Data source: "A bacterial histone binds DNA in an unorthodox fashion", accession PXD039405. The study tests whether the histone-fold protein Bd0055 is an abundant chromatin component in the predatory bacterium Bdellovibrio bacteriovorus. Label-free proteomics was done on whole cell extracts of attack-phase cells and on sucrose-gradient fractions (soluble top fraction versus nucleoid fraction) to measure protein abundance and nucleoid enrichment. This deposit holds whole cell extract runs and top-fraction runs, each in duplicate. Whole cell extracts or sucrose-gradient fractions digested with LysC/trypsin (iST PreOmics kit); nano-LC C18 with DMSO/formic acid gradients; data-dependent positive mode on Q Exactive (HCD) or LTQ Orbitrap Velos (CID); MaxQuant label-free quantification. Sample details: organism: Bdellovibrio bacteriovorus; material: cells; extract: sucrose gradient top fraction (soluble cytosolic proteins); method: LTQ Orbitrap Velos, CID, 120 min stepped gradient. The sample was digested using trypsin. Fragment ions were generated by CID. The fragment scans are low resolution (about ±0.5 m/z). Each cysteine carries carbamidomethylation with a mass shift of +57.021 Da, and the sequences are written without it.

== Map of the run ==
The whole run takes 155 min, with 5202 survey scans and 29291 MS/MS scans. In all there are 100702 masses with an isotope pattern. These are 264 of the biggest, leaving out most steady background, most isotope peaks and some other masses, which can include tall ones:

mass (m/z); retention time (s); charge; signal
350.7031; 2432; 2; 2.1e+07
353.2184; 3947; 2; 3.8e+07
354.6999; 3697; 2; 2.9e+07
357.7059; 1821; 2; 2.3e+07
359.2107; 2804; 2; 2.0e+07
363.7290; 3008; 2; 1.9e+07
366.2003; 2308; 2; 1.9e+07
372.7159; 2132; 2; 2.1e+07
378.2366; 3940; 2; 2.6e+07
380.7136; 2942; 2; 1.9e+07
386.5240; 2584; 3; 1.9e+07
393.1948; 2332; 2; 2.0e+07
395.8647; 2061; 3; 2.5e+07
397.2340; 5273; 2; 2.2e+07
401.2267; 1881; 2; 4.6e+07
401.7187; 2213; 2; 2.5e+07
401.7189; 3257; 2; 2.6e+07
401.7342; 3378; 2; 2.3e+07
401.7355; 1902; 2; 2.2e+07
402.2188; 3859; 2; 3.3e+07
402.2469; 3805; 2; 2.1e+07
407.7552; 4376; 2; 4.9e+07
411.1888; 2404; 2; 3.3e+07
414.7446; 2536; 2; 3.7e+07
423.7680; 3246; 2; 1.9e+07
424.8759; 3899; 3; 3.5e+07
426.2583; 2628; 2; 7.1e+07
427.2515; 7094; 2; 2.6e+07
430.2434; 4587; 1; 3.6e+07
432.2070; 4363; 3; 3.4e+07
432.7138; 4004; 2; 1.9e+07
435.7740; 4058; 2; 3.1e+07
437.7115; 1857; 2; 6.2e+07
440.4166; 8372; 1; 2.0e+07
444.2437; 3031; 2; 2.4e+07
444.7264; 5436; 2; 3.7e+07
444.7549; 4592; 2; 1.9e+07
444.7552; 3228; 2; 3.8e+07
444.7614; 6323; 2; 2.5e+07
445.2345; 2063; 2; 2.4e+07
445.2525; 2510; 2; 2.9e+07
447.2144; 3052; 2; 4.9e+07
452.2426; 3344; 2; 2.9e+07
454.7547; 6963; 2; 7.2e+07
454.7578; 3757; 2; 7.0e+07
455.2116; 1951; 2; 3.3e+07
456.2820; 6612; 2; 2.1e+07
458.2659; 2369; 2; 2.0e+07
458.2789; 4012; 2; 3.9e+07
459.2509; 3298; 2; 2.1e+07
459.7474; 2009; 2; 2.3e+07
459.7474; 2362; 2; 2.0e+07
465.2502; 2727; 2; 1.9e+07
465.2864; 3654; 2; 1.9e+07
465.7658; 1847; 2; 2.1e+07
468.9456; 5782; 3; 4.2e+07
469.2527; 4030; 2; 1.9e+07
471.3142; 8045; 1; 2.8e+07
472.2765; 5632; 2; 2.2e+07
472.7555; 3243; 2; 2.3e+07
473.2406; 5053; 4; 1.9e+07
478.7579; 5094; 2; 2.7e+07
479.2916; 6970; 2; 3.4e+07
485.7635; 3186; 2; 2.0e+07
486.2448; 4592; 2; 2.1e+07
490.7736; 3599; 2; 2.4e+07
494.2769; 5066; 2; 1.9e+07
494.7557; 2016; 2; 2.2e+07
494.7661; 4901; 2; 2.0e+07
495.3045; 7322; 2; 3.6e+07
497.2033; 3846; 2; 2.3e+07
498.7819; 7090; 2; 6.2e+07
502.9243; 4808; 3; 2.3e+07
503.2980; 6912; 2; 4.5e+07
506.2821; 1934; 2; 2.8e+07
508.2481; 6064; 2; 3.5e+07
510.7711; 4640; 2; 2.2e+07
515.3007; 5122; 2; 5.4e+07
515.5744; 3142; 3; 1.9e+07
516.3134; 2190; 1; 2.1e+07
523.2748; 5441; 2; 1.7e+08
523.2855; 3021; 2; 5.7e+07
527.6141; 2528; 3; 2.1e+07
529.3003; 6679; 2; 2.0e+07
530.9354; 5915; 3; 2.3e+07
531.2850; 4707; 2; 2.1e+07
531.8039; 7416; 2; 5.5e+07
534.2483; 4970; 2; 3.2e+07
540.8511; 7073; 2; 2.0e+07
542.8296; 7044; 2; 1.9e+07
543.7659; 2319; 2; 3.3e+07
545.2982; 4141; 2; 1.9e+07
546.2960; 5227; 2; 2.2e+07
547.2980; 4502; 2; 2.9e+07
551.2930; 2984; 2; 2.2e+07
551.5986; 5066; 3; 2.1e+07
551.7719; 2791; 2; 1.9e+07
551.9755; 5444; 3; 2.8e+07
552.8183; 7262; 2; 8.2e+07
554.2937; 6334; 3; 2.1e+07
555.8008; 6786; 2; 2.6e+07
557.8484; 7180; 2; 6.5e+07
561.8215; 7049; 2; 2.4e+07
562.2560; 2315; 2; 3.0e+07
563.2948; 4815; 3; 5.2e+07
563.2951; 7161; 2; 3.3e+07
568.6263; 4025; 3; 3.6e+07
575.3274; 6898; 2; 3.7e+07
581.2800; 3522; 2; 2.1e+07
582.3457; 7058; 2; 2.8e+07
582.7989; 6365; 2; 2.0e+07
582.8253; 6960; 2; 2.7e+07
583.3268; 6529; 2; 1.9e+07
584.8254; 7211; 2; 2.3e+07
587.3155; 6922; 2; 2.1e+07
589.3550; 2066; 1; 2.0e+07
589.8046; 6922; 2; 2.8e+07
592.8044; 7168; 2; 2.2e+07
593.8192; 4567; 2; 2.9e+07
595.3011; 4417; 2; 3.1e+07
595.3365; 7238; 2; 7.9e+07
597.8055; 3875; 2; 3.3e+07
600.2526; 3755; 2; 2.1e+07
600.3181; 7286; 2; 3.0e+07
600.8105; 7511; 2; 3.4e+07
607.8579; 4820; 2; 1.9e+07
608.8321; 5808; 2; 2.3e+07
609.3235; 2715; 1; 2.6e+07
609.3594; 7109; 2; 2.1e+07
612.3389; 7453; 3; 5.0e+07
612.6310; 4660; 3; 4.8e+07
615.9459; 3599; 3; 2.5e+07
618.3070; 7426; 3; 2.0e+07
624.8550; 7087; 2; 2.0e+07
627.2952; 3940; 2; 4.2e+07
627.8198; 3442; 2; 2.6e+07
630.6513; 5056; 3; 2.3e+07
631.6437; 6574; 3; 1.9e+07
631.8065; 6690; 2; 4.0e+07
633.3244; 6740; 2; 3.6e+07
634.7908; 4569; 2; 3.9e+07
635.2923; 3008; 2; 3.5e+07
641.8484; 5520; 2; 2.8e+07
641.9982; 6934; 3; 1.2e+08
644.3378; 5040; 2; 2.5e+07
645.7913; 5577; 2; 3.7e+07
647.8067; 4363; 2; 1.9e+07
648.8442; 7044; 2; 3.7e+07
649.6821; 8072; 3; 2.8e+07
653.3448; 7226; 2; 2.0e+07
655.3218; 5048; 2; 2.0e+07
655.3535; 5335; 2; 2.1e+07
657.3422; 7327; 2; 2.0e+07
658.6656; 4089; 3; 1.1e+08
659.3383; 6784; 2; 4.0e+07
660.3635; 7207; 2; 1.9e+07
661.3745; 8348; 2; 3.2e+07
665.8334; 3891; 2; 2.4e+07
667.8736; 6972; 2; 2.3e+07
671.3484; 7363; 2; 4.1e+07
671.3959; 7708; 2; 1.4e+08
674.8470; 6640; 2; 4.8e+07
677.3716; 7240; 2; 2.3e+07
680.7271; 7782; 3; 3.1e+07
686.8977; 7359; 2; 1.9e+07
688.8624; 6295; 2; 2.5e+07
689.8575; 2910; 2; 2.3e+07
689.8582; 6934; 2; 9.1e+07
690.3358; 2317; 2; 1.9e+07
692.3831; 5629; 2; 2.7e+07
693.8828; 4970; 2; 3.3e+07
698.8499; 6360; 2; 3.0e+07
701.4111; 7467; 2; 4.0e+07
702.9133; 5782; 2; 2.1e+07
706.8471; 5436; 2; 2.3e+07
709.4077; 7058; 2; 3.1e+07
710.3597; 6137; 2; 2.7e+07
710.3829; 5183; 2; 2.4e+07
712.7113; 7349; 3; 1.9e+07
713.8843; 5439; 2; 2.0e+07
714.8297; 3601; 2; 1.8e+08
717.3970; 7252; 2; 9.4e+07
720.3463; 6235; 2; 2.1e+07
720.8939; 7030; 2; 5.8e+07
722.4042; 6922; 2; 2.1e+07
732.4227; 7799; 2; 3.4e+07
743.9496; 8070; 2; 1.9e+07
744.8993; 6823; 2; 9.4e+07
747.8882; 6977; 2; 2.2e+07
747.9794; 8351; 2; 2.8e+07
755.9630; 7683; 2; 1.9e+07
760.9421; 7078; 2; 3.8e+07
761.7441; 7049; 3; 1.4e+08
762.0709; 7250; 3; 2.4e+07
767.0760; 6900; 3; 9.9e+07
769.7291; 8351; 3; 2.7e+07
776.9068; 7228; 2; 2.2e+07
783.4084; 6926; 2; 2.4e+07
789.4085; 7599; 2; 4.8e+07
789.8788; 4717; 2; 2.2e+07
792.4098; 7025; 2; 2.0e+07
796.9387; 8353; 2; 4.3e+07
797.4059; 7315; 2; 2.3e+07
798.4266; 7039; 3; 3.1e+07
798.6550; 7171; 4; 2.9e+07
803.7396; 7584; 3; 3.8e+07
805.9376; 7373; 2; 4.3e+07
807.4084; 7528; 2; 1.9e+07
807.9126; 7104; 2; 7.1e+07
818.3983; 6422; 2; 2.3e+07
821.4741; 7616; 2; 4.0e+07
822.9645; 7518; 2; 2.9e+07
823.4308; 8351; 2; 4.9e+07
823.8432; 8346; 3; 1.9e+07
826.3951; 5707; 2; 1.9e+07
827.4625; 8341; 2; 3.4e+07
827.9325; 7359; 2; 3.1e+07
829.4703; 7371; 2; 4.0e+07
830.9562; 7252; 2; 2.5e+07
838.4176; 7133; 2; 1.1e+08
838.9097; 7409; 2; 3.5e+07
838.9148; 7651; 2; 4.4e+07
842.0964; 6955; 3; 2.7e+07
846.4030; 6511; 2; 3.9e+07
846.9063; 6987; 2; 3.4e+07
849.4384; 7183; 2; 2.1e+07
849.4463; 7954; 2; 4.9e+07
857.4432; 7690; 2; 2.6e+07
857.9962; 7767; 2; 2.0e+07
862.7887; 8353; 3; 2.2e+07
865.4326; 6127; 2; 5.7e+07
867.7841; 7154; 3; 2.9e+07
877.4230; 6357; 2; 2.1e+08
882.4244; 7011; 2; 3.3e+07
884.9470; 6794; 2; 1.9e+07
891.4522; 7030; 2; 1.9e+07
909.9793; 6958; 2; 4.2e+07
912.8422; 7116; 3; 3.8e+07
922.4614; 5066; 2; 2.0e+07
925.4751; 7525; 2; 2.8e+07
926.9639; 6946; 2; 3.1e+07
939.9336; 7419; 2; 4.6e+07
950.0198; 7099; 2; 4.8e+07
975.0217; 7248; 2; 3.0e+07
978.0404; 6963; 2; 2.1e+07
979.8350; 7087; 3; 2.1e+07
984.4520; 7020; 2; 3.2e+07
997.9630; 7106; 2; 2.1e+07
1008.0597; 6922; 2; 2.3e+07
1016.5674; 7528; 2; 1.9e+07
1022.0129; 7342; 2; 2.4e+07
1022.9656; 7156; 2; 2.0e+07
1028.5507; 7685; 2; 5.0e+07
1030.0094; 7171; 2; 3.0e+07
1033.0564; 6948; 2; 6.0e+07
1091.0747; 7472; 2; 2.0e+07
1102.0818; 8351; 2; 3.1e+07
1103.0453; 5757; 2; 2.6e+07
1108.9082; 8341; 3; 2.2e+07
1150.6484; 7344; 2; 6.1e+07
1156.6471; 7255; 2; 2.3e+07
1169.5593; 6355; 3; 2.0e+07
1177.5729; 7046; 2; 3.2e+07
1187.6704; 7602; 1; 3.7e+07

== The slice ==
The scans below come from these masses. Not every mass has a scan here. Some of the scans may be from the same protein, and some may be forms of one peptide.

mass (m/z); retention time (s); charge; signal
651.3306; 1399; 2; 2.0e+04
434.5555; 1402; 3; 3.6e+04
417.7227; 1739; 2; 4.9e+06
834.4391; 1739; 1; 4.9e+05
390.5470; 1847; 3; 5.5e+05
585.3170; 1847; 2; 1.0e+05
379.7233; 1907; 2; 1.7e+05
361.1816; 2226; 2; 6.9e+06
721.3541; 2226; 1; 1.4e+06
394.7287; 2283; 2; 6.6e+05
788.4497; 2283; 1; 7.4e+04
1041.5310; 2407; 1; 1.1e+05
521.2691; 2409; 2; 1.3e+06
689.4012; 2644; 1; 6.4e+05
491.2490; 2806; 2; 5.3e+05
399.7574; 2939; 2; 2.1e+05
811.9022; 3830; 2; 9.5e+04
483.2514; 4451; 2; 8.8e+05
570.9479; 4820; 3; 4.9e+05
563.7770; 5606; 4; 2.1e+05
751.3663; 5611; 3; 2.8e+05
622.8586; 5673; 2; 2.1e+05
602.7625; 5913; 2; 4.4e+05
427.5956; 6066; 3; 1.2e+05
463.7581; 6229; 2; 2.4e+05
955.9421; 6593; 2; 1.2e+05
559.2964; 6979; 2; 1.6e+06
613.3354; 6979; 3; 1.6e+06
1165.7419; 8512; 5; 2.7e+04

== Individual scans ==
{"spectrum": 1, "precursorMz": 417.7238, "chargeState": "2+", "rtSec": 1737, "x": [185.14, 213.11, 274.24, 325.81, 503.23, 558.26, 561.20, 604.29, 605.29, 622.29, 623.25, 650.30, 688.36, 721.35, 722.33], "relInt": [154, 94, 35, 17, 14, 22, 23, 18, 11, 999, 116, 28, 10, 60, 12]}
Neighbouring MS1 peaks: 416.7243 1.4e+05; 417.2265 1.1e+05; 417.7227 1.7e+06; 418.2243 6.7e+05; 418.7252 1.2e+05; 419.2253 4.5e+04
Ion assignments: y6 622.29 | a2 185.14 | y6 iso1 623.25 | b2 213.11 | y7 721.35 | y5-H2O++ 274.24 | y6-H2O 604.29 | y7 iso1 722.33 | b7 688.36
Peptide: LVGM[Oxidation]EAAK
Probability: 90%

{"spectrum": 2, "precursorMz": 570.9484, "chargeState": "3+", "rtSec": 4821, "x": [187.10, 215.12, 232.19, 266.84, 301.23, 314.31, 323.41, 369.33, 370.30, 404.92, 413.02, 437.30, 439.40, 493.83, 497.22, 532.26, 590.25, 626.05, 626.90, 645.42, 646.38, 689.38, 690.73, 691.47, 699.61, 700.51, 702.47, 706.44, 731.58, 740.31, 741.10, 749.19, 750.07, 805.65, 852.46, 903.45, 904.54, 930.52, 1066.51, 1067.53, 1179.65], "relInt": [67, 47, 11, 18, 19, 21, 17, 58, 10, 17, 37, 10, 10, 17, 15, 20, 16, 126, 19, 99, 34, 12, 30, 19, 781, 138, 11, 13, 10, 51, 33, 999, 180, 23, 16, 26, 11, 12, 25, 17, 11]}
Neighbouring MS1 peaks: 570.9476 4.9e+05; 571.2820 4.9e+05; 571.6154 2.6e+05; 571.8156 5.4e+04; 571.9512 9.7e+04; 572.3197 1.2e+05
Ion assignments: y12++ 749.19 | y11++ 699.61 | y10++ 626.05 | y5 645.42 | a2 187.10 | y3 369.33 | y5 iso1 646.38 | b8 903.45 | b9 1066.51 | b3 314.31 | y4 532.26 | b9 iso1 1067.53 | b8 iso1 904.54 | y3 iso1 370.30
Peptide: DVVFDRNGYLYHGR
Probability: 99%

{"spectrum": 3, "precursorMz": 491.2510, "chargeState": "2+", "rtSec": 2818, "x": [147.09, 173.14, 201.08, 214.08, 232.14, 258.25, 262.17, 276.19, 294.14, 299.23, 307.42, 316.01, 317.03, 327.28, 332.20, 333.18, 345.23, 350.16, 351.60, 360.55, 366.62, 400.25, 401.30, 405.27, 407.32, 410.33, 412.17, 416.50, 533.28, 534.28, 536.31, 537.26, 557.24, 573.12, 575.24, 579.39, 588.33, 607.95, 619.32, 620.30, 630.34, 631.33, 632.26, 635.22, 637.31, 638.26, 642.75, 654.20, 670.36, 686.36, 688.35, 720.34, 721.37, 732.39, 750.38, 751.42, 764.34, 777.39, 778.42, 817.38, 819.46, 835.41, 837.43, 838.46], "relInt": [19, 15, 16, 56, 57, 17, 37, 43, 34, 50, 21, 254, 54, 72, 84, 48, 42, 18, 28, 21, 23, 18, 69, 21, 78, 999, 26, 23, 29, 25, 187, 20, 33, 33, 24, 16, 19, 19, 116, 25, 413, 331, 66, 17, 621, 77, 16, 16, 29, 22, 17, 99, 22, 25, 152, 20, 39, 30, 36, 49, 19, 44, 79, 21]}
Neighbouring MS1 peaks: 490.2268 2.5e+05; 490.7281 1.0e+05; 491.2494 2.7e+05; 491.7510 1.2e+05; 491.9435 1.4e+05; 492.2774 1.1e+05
Ion assignments: y7-H2O++ 410.33 | y5 637.31 | y4 536.31 | y6 750.38 | y5-H2O 619.32 | y7 837.43 | y3 407.32 | y5 iso1 638.26 | b4-H2O 327.28 | b3 232.14 | b3-H2O 214.08 | b8-H2O 817.38 | b8 835.41 | y2-H2O 276.19 | b4 345.23 | y2 294.14 | b6-H2O 557.24 | b7-H2O 670.36 | y6-H2O 732.39 | b6 575.24 | y7 iso1 838.46 | y6 iso1 751.42 | y4 iso1 537.26 | b7 688.35
Peptide: SGSLTEIM[Oxidation]K
Probability: 99%

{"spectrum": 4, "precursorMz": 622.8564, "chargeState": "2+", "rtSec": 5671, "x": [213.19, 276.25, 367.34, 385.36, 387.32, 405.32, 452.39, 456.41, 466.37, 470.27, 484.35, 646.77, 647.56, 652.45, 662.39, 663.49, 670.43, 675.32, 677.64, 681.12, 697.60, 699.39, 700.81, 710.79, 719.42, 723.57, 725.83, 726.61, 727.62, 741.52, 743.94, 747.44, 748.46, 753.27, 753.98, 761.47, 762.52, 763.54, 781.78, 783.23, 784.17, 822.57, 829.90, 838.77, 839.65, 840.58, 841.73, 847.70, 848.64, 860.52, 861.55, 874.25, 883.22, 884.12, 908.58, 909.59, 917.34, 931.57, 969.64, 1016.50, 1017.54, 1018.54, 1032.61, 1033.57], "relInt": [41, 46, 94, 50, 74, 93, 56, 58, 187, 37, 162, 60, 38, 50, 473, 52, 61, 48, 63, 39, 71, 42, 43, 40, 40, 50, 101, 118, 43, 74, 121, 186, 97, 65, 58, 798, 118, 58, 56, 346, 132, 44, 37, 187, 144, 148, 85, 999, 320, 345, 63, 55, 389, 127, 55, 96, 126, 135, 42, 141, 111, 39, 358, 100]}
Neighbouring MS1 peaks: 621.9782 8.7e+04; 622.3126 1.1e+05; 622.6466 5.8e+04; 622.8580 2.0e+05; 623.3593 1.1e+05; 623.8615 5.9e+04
Ion assignments: y7 761.47 | y6 662.39 | y10 1032.61 | y8 860.52 | b5-H2O 466.37 | b5 484.35 | b9 840.58 | y9 931.57 | y7 iso1 762.52 | y10 iso1 1033.57 | b4-H2O 367.34 | y3 405.32 | b9 iso1 841.73 | b8 741.52 | y3-H2O 387.32 | y8 iso1 861.55 | b7 670.43 | a5 456.41 | y6 iso1 663.49 | b7-H2O 652.45 | b4 385.36 | b8-H2O 723.57 | y2 276.25 | b9-H2O 822.57 | b10 969.64 | b2 213.19
Peptide: VLTAVVSAVEEK
Probability: 99%

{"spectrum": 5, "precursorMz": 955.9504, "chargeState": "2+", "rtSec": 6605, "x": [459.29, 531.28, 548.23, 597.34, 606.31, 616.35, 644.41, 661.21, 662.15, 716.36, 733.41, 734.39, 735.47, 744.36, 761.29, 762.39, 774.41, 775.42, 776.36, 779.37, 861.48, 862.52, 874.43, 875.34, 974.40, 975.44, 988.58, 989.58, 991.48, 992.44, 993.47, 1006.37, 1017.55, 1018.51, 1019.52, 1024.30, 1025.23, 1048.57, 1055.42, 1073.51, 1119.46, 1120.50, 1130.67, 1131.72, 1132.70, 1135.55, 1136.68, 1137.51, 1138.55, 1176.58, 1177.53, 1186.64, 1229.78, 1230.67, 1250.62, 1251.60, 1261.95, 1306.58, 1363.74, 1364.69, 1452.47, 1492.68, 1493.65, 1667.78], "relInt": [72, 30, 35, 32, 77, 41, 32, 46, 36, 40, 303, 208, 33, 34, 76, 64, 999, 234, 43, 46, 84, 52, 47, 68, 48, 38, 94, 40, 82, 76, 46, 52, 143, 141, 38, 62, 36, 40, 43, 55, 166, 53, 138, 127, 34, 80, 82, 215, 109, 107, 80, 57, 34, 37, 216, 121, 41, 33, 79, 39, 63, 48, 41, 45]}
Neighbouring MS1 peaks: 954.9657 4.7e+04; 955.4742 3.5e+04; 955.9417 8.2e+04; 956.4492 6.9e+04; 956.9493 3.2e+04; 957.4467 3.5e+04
Ion assignments: y7 774.41 | y7 iso1 775.42 | y11 1250.62 | b10 1137.51 | b10-H2O 1119.46 | y11 iso1 1251.60 | b10 iso1 1138.55 | y9 988.58 | y10 1135.55 | y12 1363.74 | y5 606.31 | y4 459.29 | b9 1024.30 | b10-H2O iso1 1120.50 | b9-H2O 1006.37 | y13 1492.68 | b6 661.21 | b15 1667.78 | b7 776.36 | y13 iso1 1493.65 | y9 iso1 989.58 | y12 iso1 1364.69 | b9 iso1 1025.23 | b5 548.23
Peptide: M[Oxidation]AAEEIDM[Oxidation]TLPAFSQPK
Probability: 99%

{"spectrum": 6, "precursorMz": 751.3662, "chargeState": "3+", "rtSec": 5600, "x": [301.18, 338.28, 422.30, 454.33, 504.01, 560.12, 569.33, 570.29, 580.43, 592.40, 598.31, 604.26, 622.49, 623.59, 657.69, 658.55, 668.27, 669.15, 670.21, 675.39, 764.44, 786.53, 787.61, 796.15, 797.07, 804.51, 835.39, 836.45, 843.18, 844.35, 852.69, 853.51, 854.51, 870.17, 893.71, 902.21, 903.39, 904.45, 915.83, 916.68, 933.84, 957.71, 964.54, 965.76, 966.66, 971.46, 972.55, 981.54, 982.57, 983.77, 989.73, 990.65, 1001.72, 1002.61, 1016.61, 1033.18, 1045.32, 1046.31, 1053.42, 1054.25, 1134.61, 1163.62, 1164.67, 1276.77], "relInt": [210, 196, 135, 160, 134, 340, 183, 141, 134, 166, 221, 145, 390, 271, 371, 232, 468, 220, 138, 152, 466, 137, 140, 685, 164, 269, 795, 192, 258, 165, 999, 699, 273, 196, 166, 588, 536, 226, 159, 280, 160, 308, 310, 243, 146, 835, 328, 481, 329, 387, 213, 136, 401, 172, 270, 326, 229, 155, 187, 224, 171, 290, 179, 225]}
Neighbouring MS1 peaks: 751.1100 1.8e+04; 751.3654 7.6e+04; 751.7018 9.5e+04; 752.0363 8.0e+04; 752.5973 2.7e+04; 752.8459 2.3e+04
Ion assignments: y14++ 852.69 | b9 971.46 | y7-H2O 835.39 | y13++ 796.15 | y15++ 902.21 | y8 981.54 | y17+++ 668.27 | y17++ 1001.72 | y9++ 560.12 | y8 iso1 982.57 | b9 iso1 972.55 | y18++ 1045.32 | b17++ 989.73 | y7-H2O iso1 836.45 | b18++ 1053.42 | y4 569.33 | b10 1134.61 | b16++ 915.83 | y3 422.30
Peptide: YSAQVLHGDYHQGNLFFQK
Probability: 99%

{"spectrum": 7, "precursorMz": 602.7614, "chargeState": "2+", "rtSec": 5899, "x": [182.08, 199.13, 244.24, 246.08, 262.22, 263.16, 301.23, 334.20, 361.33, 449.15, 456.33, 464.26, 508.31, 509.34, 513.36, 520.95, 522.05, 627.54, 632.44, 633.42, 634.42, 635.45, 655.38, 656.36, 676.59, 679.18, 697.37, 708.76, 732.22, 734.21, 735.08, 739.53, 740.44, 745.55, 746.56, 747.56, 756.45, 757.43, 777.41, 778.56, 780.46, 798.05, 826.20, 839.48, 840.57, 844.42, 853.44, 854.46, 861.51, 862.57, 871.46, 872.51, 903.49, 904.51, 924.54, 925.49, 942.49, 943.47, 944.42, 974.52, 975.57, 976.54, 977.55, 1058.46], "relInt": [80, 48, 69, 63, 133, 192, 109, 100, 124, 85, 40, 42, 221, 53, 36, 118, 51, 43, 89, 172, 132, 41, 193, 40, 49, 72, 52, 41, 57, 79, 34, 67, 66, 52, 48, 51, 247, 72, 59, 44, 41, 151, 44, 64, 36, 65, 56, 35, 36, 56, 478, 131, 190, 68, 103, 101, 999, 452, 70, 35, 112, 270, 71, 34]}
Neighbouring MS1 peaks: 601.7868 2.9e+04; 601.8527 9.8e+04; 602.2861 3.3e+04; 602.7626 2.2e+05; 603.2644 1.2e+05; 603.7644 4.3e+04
Ion assignments: y8 942.49 | y7 871.46 | y6 756.45 | y4 508.31 | y5 655.38 | b2 263.16 | y2 262.22 | y7 iso1 872.51 | y3 361.33 | y8-H2O 924.54 | b3 334.20 | b4 449.15 | y6 iso1 757.43 | y2-H2O 244.24 | b7 844.42 | y7-H2O 853.44 | y4 iso1 509.34 | b6 697.37 | y5 iso1 656.36 | b9 1058.46
Peptide: DM[Oxidation]ADTFFVDK
Probability: 99%

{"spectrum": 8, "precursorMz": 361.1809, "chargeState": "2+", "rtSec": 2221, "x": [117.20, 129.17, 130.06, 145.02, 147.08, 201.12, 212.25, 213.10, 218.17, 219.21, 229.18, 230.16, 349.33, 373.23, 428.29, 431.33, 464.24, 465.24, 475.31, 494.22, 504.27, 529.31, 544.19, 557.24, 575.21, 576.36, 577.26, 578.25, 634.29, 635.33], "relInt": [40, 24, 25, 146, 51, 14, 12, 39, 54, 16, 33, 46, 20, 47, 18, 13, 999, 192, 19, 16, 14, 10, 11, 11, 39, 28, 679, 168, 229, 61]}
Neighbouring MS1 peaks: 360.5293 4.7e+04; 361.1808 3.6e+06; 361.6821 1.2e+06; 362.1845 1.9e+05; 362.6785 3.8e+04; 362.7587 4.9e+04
Ion assignments: y4 464.24 | y5 577.26 | y6 634.29 | y4 iso1 465.24 | y5 iso1 578.25 | b2 145.02 | y6 iso1 635.33 | y2 218.17 | y1 147.08 | b4 373.23 | a3 230.16 | a2 117.20 | b6 575.21 | y1-NH3 130.06 | y1-H2O 129.17 | b6-H2O 557.24
Peptide: SGIDMAK
Probability: 99%

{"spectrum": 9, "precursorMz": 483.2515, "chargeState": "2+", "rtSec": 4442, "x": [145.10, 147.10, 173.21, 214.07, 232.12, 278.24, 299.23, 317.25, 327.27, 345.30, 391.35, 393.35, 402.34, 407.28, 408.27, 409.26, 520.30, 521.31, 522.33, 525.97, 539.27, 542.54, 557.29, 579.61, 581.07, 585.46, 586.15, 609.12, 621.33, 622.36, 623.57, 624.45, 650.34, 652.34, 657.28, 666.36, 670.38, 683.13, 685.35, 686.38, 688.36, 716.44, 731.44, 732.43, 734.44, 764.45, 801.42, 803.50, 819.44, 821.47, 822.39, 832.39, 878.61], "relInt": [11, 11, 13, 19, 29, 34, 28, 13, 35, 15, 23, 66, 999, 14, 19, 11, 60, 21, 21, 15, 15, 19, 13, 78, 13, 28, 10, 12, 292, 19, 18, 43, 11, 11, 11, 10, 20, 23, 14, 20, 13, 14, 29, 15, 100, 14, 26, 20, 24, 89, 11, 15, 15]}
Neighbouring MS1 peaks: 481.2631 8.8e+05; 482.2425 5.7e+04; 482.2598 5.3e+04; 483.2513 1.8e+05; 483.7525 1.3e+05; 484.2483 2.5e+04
Relative to scan 3, the neutral mass is about 16.00 Da lighter. Recurring here: scan 3's b3. Moved by the same mass: that scan's b8 to 819.44, y2 to 278.24, y3 to 391.35, y4 to 520.30, y5 to 621.33.
Ion assignments: y7-H2O++ 402.34 | y5 621.33 | y6 734.44 | y7 821.47 | y4 520.30 | b4-H2O 327.27 | y2 278.24 | b3 232.12 | b8-H2O 801.42 | b8 819.44 | y3 391.35 | y4 iso1 521.31 | y7-H2O 803.50 | y5 iso1 622.36 | y7 iso1 822.39
Peptide: SGSLTEIMK
Probability: 99%

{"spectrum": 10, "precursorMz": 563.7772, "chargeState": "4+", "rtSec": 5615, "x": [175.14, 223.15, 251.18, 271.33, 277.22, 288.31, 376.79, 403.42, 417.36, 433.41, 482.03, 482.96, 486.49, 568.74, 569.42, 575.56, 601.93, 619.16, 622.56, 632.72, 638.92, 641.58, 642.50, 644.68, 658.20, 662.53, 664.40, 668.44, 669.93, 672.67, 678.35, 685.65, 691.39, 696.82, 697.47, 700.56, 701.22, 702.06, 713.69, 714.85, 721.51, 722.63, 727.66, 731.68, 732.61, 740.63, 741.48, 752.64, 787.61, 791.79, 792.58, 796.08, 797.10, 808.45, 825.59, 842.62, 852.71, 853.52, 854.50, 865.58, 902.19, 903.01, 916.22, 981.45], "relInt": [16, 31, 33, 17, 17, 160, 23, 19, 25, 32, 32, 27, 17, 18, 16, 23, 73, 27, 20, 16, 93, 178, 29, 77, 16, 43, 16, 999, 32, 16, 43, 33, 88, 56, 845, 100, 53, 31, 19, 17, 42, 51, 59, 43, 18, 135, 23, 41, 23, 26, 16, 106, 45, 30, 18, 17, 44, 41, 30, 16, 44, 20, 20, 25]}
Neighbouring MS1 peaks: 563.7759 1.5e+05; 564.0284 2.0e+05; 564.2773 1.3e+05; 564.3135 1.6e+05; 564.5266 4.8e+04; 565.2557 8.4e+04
Same neutral mass as scan 6, in a different charge state and at about the same time. The peaks in common include scan 6's b16++, y8, y13++, y14++, y15++ and y17+++.
Ion assignments: y17+++ 668.44 | y18+++ 697.47 | y10++ 641.58 | y13++ 796.08 | b12++ 700.56 | b12-H2O++ or y18-H2O+++ 691.39 | y12++ 727.66 | y15++ 902.19 | y14++ 852.71 | b6 662.53 | b2 251.18 | a2 223.15 | y8 981.45 | b16++ 916.22
Peptide: YSAQVLHGDYHQGNLFFQK
Probability: 99%

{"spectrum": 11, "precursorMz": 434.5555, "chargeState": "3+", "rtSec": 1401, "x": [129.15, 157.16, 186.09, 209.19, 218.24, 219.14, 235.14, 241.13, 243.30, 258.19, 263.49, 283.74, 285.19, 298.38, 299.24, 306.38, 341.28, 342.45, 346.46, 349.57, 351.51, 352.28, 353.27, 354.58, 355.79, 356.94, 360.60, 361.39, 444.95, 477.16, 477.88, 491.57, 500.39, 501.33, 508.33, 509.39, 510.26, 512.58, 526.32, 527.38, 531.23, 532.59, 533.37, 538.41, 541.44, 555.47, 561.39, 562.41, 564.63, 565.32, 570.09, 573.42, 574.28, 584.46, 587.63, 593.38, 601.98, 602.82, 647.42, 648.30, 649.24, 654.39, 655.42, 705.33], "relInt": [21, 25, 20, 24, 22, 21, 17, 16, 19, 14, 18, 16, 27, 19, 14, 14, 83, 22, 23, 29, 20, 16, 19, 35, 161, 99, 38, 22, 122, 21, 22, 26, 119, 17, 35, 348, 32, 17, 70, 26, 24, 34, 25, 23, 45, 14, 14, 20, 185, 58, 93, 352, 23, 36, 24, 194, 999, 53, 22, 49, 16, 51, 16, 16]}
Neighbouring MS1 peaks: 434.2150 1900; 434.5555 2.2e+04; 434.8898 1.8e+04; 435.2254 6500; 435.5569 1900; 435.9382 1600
Ion assignments: y12++ 601.98 | y11++ 573.42 | y10++ 509.39 | y11-H2O++ or y11-NH3++ 564.63 | y9++ 444.95 | y10-H2O++ 500.39 | y3 341.28 | y5 526.32 | y7 654.39 | b6 648.30 | y5-H2O 508.33 | b3 285.19 | y5 iso1 527.38 | b2 157.16 | y7 iso1 655.42 | b7 705.33 | b6 iso1 649.24
Peptide: VGQESM[Oxidation]GAGKPPK
Probability: 99%

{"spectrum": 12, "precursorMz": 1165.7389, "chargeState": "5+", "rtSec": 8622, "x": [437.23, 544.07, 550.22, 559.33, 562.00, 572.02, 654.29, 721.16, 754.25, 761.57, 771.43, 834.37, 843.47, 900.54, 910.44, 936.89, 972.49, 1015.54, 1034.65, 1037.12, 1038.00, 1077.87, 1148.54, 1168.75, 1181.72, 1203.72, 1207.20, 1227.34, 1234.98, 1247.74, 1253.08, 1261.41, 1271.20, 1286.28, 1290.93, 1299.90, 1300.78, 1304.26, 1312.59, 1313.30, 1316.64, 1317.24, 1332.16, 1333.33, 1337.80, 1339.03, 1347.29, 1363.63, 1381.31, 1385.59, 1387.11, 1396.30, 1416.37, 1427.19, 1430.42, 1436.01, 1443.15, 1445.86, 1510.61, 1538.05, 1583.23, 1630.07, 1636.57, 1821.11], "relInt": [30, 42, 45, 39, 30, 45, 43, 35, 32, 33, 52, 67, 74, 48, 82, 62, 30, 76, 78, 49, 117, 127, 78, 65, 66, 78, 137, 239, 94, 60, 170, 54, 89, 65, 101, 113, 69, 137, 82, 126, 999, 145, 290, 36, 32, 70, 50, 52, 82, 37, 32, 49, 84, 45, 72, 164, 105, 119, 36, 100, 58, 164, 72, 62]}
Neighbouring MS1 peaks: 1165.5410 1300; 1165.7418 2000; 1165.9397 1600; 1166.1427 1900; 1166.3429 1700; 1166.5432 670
Ion assignments: none
Peptide: no peptide assigned

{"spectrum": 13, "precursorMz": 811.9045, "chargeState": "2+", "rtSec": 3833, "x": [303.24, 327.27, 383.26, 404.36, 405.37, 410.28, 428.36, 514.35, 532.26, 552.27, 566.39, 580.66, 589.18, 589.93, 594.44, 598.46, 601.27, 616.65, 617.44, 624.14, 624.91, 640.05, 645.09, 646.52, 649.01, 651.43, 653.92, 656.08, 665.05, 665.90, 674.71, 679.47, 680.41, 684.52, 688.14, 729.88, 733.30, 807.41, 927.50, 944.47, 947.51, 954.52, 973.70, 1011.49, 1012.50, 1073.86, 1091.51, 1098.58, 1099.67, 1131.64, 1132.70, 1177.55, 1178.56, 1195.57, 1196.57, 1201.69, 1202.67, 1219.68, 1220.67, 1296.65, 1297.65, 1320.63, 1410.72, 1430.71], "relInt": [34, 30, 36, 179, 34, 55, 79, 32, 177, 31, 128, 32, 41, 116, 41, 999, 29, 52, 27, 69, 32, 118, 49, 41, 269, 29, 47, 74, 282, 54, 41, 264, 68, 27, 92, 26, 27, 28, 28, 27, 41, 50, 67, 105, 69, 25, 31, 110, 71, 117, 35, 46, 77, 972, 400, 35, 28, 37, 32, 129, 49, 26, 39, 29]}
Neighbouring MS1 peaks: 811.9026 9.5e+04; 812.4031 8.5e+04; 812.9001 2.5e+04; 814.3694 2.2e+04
Ion assignments: y10++ 598.46 | y10 1195.57 | y10 iso1 1196.57 | y11++ 649.01 | y5 679.47 | y3 404.36 | y4 532.26 | y11 1296.65 | y11-H2O++ 640.05 | y9 1098.58 | y8 1011.49 | b4 428.36 | y10-NH3 1178.56 | y9 iso1 1099.67 | y8 iso1 1012.50 | y5 iso1 680.41 | b4-H2O 410.28 | y7 954.52 | y11 iso1 1297.65 | y10-H2O 1177.55 | b6-H2O 594.44 | y12 1410.72 | b11 1219.68 | b11-H2O 1201.69 | y2 303.24 | y3 iso1 405.37 | b11 iso1 1220.67 | y4-H2O 514.35 | b10 1091.51 | b3 327.27 | b13-H2O 1430.71 | b7-H2O 651.43 | y6 807.41 | b9-NH3 927.50 | b9 944.47 | b12 1320.63
Peptide: LVNTPSGM[Oxidation]QFQTQR
Probability: 99%

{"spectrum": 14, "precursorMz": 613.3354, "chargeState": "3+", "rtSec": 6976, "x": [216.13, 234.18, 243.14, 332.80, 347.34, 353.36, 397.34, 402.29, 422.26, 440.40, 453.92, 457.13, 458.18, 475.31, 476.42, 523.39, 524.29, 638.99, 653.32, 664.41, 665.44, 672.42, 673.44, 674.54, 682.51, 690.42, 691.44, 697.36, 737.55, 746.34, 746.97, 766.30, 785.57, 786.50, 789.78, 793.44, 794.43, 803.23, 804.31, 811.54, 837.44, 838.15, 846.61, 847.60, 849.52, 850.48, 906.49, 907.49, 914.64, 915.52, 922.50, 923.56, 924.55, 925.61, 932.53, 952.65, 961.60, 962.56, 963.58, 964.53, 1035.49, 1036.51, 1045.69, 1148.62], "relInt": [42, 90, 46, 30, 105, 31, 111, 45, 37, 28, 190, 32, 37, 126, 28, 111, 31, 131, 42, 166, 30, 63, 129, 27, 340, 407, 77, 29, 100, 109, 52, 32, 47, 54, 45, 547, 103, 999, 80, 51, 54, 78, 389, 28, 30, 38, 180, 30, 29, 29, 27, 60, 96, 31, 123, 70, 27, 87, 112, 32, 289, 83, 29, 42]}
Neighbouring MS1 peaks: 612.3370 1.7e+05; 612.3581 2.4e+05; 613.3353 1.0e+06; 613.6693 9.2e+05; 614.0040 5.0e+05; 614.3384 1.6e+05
Ion assignments: none
Peptide: no confident match

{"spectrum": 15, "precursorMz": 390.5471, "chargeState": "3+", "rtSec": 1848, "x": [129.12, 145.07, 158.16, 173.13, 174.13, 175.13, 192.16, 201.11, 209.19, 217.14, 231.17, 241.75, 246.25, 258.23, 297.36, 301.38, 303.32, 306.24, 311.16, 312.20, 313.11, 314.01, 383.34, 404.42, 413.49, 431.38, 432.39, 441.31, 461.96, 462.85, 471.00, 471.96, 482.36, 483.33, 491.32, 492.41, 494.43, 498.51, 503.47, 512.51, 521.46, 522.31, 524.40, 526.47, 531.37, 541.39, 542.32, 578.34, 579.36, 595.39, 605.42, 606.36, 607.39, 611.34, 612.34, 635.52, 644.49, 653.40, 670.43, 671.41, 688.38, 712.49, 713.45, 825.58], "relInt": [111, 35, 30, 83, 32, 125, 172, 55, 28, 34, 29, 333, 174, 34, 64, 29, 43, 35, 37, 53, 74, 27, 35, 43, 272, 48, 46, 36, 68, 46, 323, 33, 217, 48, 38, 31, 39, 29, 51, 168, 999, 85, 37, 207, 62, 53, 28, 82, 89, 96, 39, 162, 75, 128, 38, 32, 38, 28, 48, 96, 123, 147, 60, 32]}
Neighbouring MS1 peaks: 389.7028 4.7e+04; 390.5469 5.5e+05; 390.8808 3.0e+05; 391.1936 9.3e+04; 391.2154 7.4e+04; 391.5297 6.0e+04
Ion assignments: y9++ 521.46 | y4++ 241.75 | y8++ 471.00 | y7++ 413.49 | y4 482.36 | y2 246.25 | y3++ 192.16 | y9-H2O++ 512.51 | y6 712.49 | y5 611.34 | y1 175.13 | b6 688.38 | b6-NH3 671.41 | b3++ 173.13 | y6 iso1 713.45 | b5-H2O 541.39 | y4 iso1 483.33 | b6-H2O 670.43 | y5 iso1 612.34 | b4-NH3 441.31 | y3 383.34 | y5++ 306.24 | y7 825.58 | y1-NH3 158.16
Peptide: KTDLTEVHAR
Probability: 99%

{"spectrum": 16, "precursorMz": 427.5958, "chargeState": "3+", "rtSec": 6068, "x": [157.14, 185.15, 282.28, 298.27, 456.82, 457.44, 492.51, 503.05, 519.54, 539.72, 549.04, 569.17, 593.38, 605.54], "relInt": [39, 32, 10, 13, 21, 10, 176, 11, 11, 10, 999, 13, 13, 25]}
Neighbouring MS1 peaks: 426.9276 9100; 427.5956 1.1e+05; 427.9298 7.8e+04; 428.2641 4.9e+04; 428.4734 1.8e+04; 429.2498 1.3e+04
Ion assignments: y10++ 549.04 | y9++ 492.51 | a2 157.14 | b2 185.15 | y11++ 605.54 | y8++ 456.82 | b6 593.38
Peptide: ALLASHALFPIK
Probability: 90%

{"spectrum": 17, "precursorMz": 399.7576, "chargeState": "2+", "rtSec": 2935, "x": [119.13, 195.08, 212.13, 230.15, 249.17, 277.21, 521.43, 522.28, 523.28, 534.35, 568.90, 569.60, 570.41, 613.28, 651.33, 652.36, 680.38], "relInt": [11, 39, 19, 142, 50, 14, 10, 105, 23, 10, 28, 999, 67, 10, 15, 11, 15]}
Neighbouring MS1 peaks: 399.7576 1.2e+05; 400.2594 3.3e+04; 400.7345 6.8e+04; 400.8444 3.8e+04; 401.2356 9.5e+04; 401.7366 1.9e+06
Ion assignments: y5 569.60 | b2 230.15 | b5-NH3 522.28 | y5 iso1 570.41 | b5-NH3 iso1 523.28
Peptide: TQPIVIK
Probability: 90%

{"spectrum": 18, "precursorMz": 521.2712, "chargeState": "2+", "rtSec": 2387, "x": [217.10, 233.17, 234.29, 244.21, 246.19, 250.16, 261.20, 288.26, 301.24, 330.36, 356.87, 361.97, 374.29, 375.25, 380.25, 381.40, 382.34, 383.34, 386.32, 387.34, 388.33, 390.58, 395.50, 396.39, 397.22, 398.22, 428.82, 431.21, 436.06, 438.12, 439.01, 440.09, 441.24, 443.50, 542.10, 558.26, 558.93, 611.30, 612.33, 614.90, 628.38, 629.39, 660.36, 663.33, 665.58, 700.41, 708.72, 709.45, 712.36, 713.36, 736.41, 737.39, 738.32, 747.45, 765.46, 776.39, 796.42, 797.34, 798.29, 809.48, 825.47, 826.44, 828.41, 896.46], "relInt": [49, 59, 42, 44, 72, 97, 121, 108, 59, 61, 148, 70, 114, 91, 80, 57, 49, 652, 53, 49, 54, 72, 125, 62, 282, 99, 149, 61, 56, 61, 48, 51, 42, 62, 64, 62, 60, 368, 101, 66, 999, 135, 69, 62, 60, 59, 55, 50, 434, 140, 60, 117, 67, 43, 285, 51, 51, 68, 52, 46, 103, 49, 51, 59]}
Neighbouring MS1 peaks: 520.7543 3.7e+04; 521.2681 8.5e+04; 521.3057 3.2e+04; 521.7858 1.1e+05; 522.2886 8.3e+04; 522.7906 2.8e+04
Against scan 15, this peptide measures about 128.09 Da lighter. The peaks in common include that scan's y2, y3, y5, y6 and y7.
Ion assignments: y3 383.34 | y6 712.36 | y5 611.30 | y6++ 356.87 | y6 iso1 713.36 | y7 825.47 | y5 iso1 612.33 | y2 246.19 | b4 431.21 | b7 796.42 | b2 217.10 | y7 iso1 826.44
Peptide: TDLTEVHAR
Probability: 95%

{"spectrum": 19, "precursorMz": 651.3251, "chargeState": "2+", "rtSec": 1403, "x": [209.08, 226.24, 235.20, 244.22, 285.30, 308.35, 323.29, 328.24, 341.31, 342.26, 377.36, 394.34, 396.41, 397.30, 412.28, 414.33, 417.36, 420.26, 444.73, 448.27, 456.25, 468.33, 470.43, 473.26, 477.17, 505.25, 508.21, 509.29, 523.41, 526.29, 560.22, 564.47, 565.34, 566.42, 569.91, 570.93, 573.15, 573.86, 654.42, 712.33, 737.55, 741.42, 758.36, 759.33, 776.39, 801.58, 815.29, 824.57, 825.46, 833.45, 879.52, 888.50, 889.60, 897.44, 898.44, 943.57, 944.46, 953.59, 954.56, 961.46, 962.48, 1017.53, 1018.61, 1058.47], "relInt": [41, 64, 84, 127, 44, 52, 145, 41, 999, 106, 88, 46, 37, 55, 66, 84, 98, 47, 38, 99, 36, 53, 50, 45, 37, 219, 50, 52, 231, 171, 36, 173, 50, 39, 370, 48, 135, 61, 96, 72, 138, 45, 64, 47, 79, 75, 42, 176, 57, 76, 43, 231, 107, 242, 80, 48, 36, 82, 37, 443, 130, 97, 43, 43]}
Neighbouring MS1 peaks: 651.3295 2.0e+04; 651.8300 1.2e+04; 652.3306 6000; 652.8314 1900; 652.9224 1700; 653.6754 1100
Same neutral mass as scan 11, in a different charge state and at about the same time. Recurring here: that scan's b3, y3, y5, y7 and y9++.
Ion assignments: y3 341.31 | b10 961.46 | y9 888.50 | y11-H2O++ 564.47 | y5 526.29 | y3-H2O 323.29 | b10 iso1 962.48 | y2 244.22 | y9 iso1 889.60 | y10 1017.53 | y7 654.42 | b4 414.33 | b8 776.39 | b9 833.45 | y8 801.58 | b8-H2O 758.36 | y2-H2O 226.24 | b4-NH3 397.30 | a5 473.26 | b3 285.30 | y10 iso1 1018.61 | b11 1058.47 | b9-H2O 815.29 | y9++ 444.73
Peptide: VGQESM[Oxidation]GAGKPPK
Probability: 90%

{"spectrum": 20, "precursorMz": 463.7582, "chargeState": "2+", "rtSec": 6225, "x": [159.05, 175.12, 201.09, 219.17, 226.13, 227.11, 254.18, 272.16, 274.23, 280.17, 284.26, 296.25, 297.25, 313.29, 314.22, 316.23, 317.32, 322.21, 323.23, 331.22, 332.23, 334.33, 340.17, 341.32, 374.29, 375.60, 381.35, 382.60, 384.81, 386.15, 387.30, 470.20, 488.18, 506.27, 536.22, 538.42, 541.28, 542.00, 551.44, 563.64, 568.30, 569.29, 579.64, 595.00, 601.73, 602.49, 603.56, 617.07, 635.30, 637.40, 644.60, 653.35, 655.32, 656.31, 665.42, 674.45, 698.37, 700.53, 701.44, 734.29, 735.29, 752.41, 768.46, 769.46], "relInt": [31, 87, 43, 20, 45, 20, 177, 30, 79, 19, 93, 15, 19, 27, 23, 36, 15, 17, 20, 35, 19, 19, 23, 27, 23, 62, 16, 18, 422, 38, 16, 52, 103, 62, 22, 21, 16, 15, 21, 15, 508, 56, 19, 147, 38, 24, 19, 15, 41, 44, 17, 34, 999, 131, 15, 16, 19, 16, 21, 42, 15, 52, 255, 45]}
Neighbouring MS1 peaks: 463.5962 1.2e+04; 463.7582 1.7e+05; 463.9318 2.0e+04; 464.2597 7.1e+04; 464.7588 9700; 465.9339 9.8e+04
Ion assignments: y5 655.32 | y4 568.30 | y6++ 384.81 | y6 768.46 | b3-H2O 254.18 | y5 iso1 656.31 | b5-H2O 488.18 | y1 175.12 | y2 274.23 | b5 506.27 | y4 iso1 569.29 | b7 752.41 | y6 iso1 769.46 | y5-H2O 637.40 | b6-H2O 635.30 | a4 331.22 | b6 653.35 | b2 159.05 | b3 272.16
Peptide: GTISFFVR
Probability: 99%

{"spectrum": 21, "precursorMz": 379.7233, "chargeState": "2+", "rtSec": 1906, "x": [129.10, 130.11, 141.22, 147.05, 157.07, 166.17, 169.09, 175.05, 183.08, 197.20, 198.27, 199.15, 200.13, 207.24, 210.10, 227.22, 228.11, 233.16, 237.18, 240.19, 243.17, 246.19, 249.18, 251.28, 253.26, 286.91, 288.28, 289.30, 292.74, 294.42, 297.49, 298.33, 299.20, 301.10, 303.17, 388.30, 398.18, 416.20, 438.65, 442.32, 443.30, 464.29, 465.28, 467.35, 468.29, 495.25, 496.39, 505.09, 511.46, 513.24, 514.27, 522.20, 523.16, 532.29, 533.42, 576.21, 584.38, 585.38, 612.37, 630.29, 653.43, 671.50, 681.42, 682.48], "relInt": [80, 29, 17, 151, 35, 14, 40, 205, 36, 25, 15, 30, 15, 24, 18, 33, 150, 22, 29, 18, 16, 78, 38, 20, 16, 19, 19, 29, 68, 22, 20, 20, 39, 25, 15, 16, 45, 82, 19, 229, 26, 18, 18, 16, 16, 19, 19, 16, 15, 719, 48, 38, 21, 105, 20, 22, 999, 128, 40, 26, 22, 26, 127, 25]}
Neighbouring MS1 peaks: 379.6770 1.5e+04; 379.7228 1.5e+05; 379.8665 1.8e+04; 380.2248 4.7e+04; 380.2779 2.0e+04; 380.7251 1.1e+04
Ion assignments: y6 584.38 | y5 or b6 513.24 | y4 442.32 | b2 175.05 | a2 or y1 147.05 | b3-H2O 228.11 | y6 iso1 585.38 | b5 416.20 | y1-H2O 129.10 | b5-H2O 398.18 | b7 612.37 | b4-H2O 299.20 | b2-H2O 157.07 | y7 671.50 | y4 iso1 443.30 | y7-H2O 653.43
Peptide: SSAAVPVK
Probability: 99%

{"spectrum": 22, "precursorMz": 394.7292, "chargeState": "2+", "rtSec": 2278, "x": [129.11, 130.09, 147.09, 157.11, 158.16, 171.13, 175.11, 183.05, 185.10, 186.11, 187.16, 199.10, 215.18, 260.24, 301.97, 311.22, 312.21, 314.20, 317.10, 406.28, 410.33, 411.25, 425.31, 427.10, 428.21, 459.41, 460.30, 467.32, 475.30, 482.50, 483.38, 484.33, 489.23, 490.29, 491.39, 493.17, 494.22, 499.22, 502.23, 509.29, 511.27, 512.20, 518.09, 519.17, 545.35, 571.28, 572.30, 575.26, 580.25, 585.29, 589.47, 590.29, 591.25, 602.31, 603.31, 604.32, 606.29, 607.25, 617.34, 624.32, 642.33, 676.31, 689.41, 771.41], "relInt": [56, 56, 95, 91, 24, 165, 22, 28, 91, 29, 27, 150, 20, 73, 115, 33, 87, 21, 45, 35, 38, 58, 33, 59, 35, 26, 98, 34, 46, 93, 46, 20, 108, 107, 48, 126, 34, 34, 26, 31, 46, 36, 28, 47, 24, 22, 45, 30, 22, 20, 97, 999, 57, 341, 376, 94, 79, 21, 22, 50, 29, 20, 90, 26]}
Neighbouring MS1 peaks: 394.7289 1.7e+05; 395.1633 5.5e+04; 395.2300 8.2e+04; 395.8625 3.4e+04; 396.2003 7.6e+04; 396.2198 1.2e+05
Ion assignments: y6 590.29 | a2 171.13 | b2 199.10 | y1 147.09 | y7 689.41 | y6 iso1 591.25 | y1-H2O 129.11 | b7-H2O 624.32 | y5 475.30 | y3 317.10 | y6-H2O 572.30 | b7 642.33 | b3 314.20 | b6 585.29
Peptide: VVDSALGK
Probability: 99%

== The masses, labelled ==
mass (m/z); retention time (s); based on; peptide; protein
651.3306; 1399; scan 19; VGQESM[Oxidation]GAGKPPK; batD
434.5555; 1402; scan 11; VGQESM[Oxidation]GAGKPPK; batD
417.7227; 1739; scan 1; LVGM[Oxidation]EAAK; rplR
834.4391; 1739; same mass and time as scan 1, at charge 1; LVGM[Oxidation]EAAK; rplR
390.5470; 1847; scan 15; KTDLTEVHAR; thrB
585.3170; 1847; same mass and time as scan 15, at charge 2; KTDLTEVHAR; thrB
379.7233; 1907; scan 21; SSAAVPVK; batD
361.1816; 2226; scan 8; SGIDMAK; rplR
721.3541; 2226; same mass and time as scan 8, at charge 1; SGIDMAK; rplR
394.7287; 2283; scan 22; VVDSALGK; batD
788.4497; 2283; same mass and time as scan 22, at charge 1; VVDSALGK; batD
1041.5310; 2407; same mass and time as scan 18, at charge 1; TDLTEVHAR; thrB
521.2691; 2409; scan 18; TDLTEVHAR; thrB
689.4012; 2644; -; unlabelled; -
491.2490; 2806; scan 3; SGSLTEIM[Oxidation]K; pheS
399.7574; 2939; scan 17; TQPIVIK; batD
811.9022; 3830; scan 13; LVNTPSGM[Oxidation]QFQTQR; batD
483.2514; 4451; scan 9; SGSLTEIMK; pheS
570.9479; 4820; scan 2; DVVFDRNGYLYHGR; rplR
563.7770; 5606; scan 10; YSAQVLHGDYHQGNLFFQK; thrB
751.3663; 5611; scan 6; YSAQVLHGDYHQGNLFFQK; thrB
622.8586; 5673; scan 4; VLTAVVSAVEEK; batD
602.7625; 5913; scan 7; DM[Oxidation]ADTFFVDK; pheS
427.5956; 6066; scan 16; ALLASHALFPIK; batD
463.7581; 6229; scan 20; GTISFFVR; pheS
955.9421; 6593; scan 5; M[Oxidation]AAEEIDM[Oxidation]TLPAFSQPK; pheS
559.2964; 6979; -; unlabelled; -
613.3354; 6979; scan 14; unlabelled; -
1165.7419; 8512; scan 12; unlabelled; -

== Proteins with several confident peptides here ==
- Scans 1, 2 and 8: 3 peptides of Large ribosomal subunit protein uL18 (rplR, Q6MJ28). These scans cover residues 70-84 and 93-106 of its 121 residues.
- Scans 3, 5, 7, 9 and 20: 4 peptides of Phenylalanine--tRNA ligase alpha subunit (pheS, Q6MMJ2). These scans cover residues 37-45, 89-105, 155-164 and 227-234 of its 341 residues.
- Scans 4, 11, 13, 16, 17, 19, 21 and 22: 7 peptides of Protein BatD (batD, Q6MJI6). These scans cover residues 82-95, 127-146, 287-298, 332-339, 555-562 and 649-660 of its 660 residues.
- Scans 6, 10, 15 and 18: 3 peptides of Homoserine kinase (thrB, Q6MLG6). These scans cover residues 119-128 and 209-227 of its 333 residues.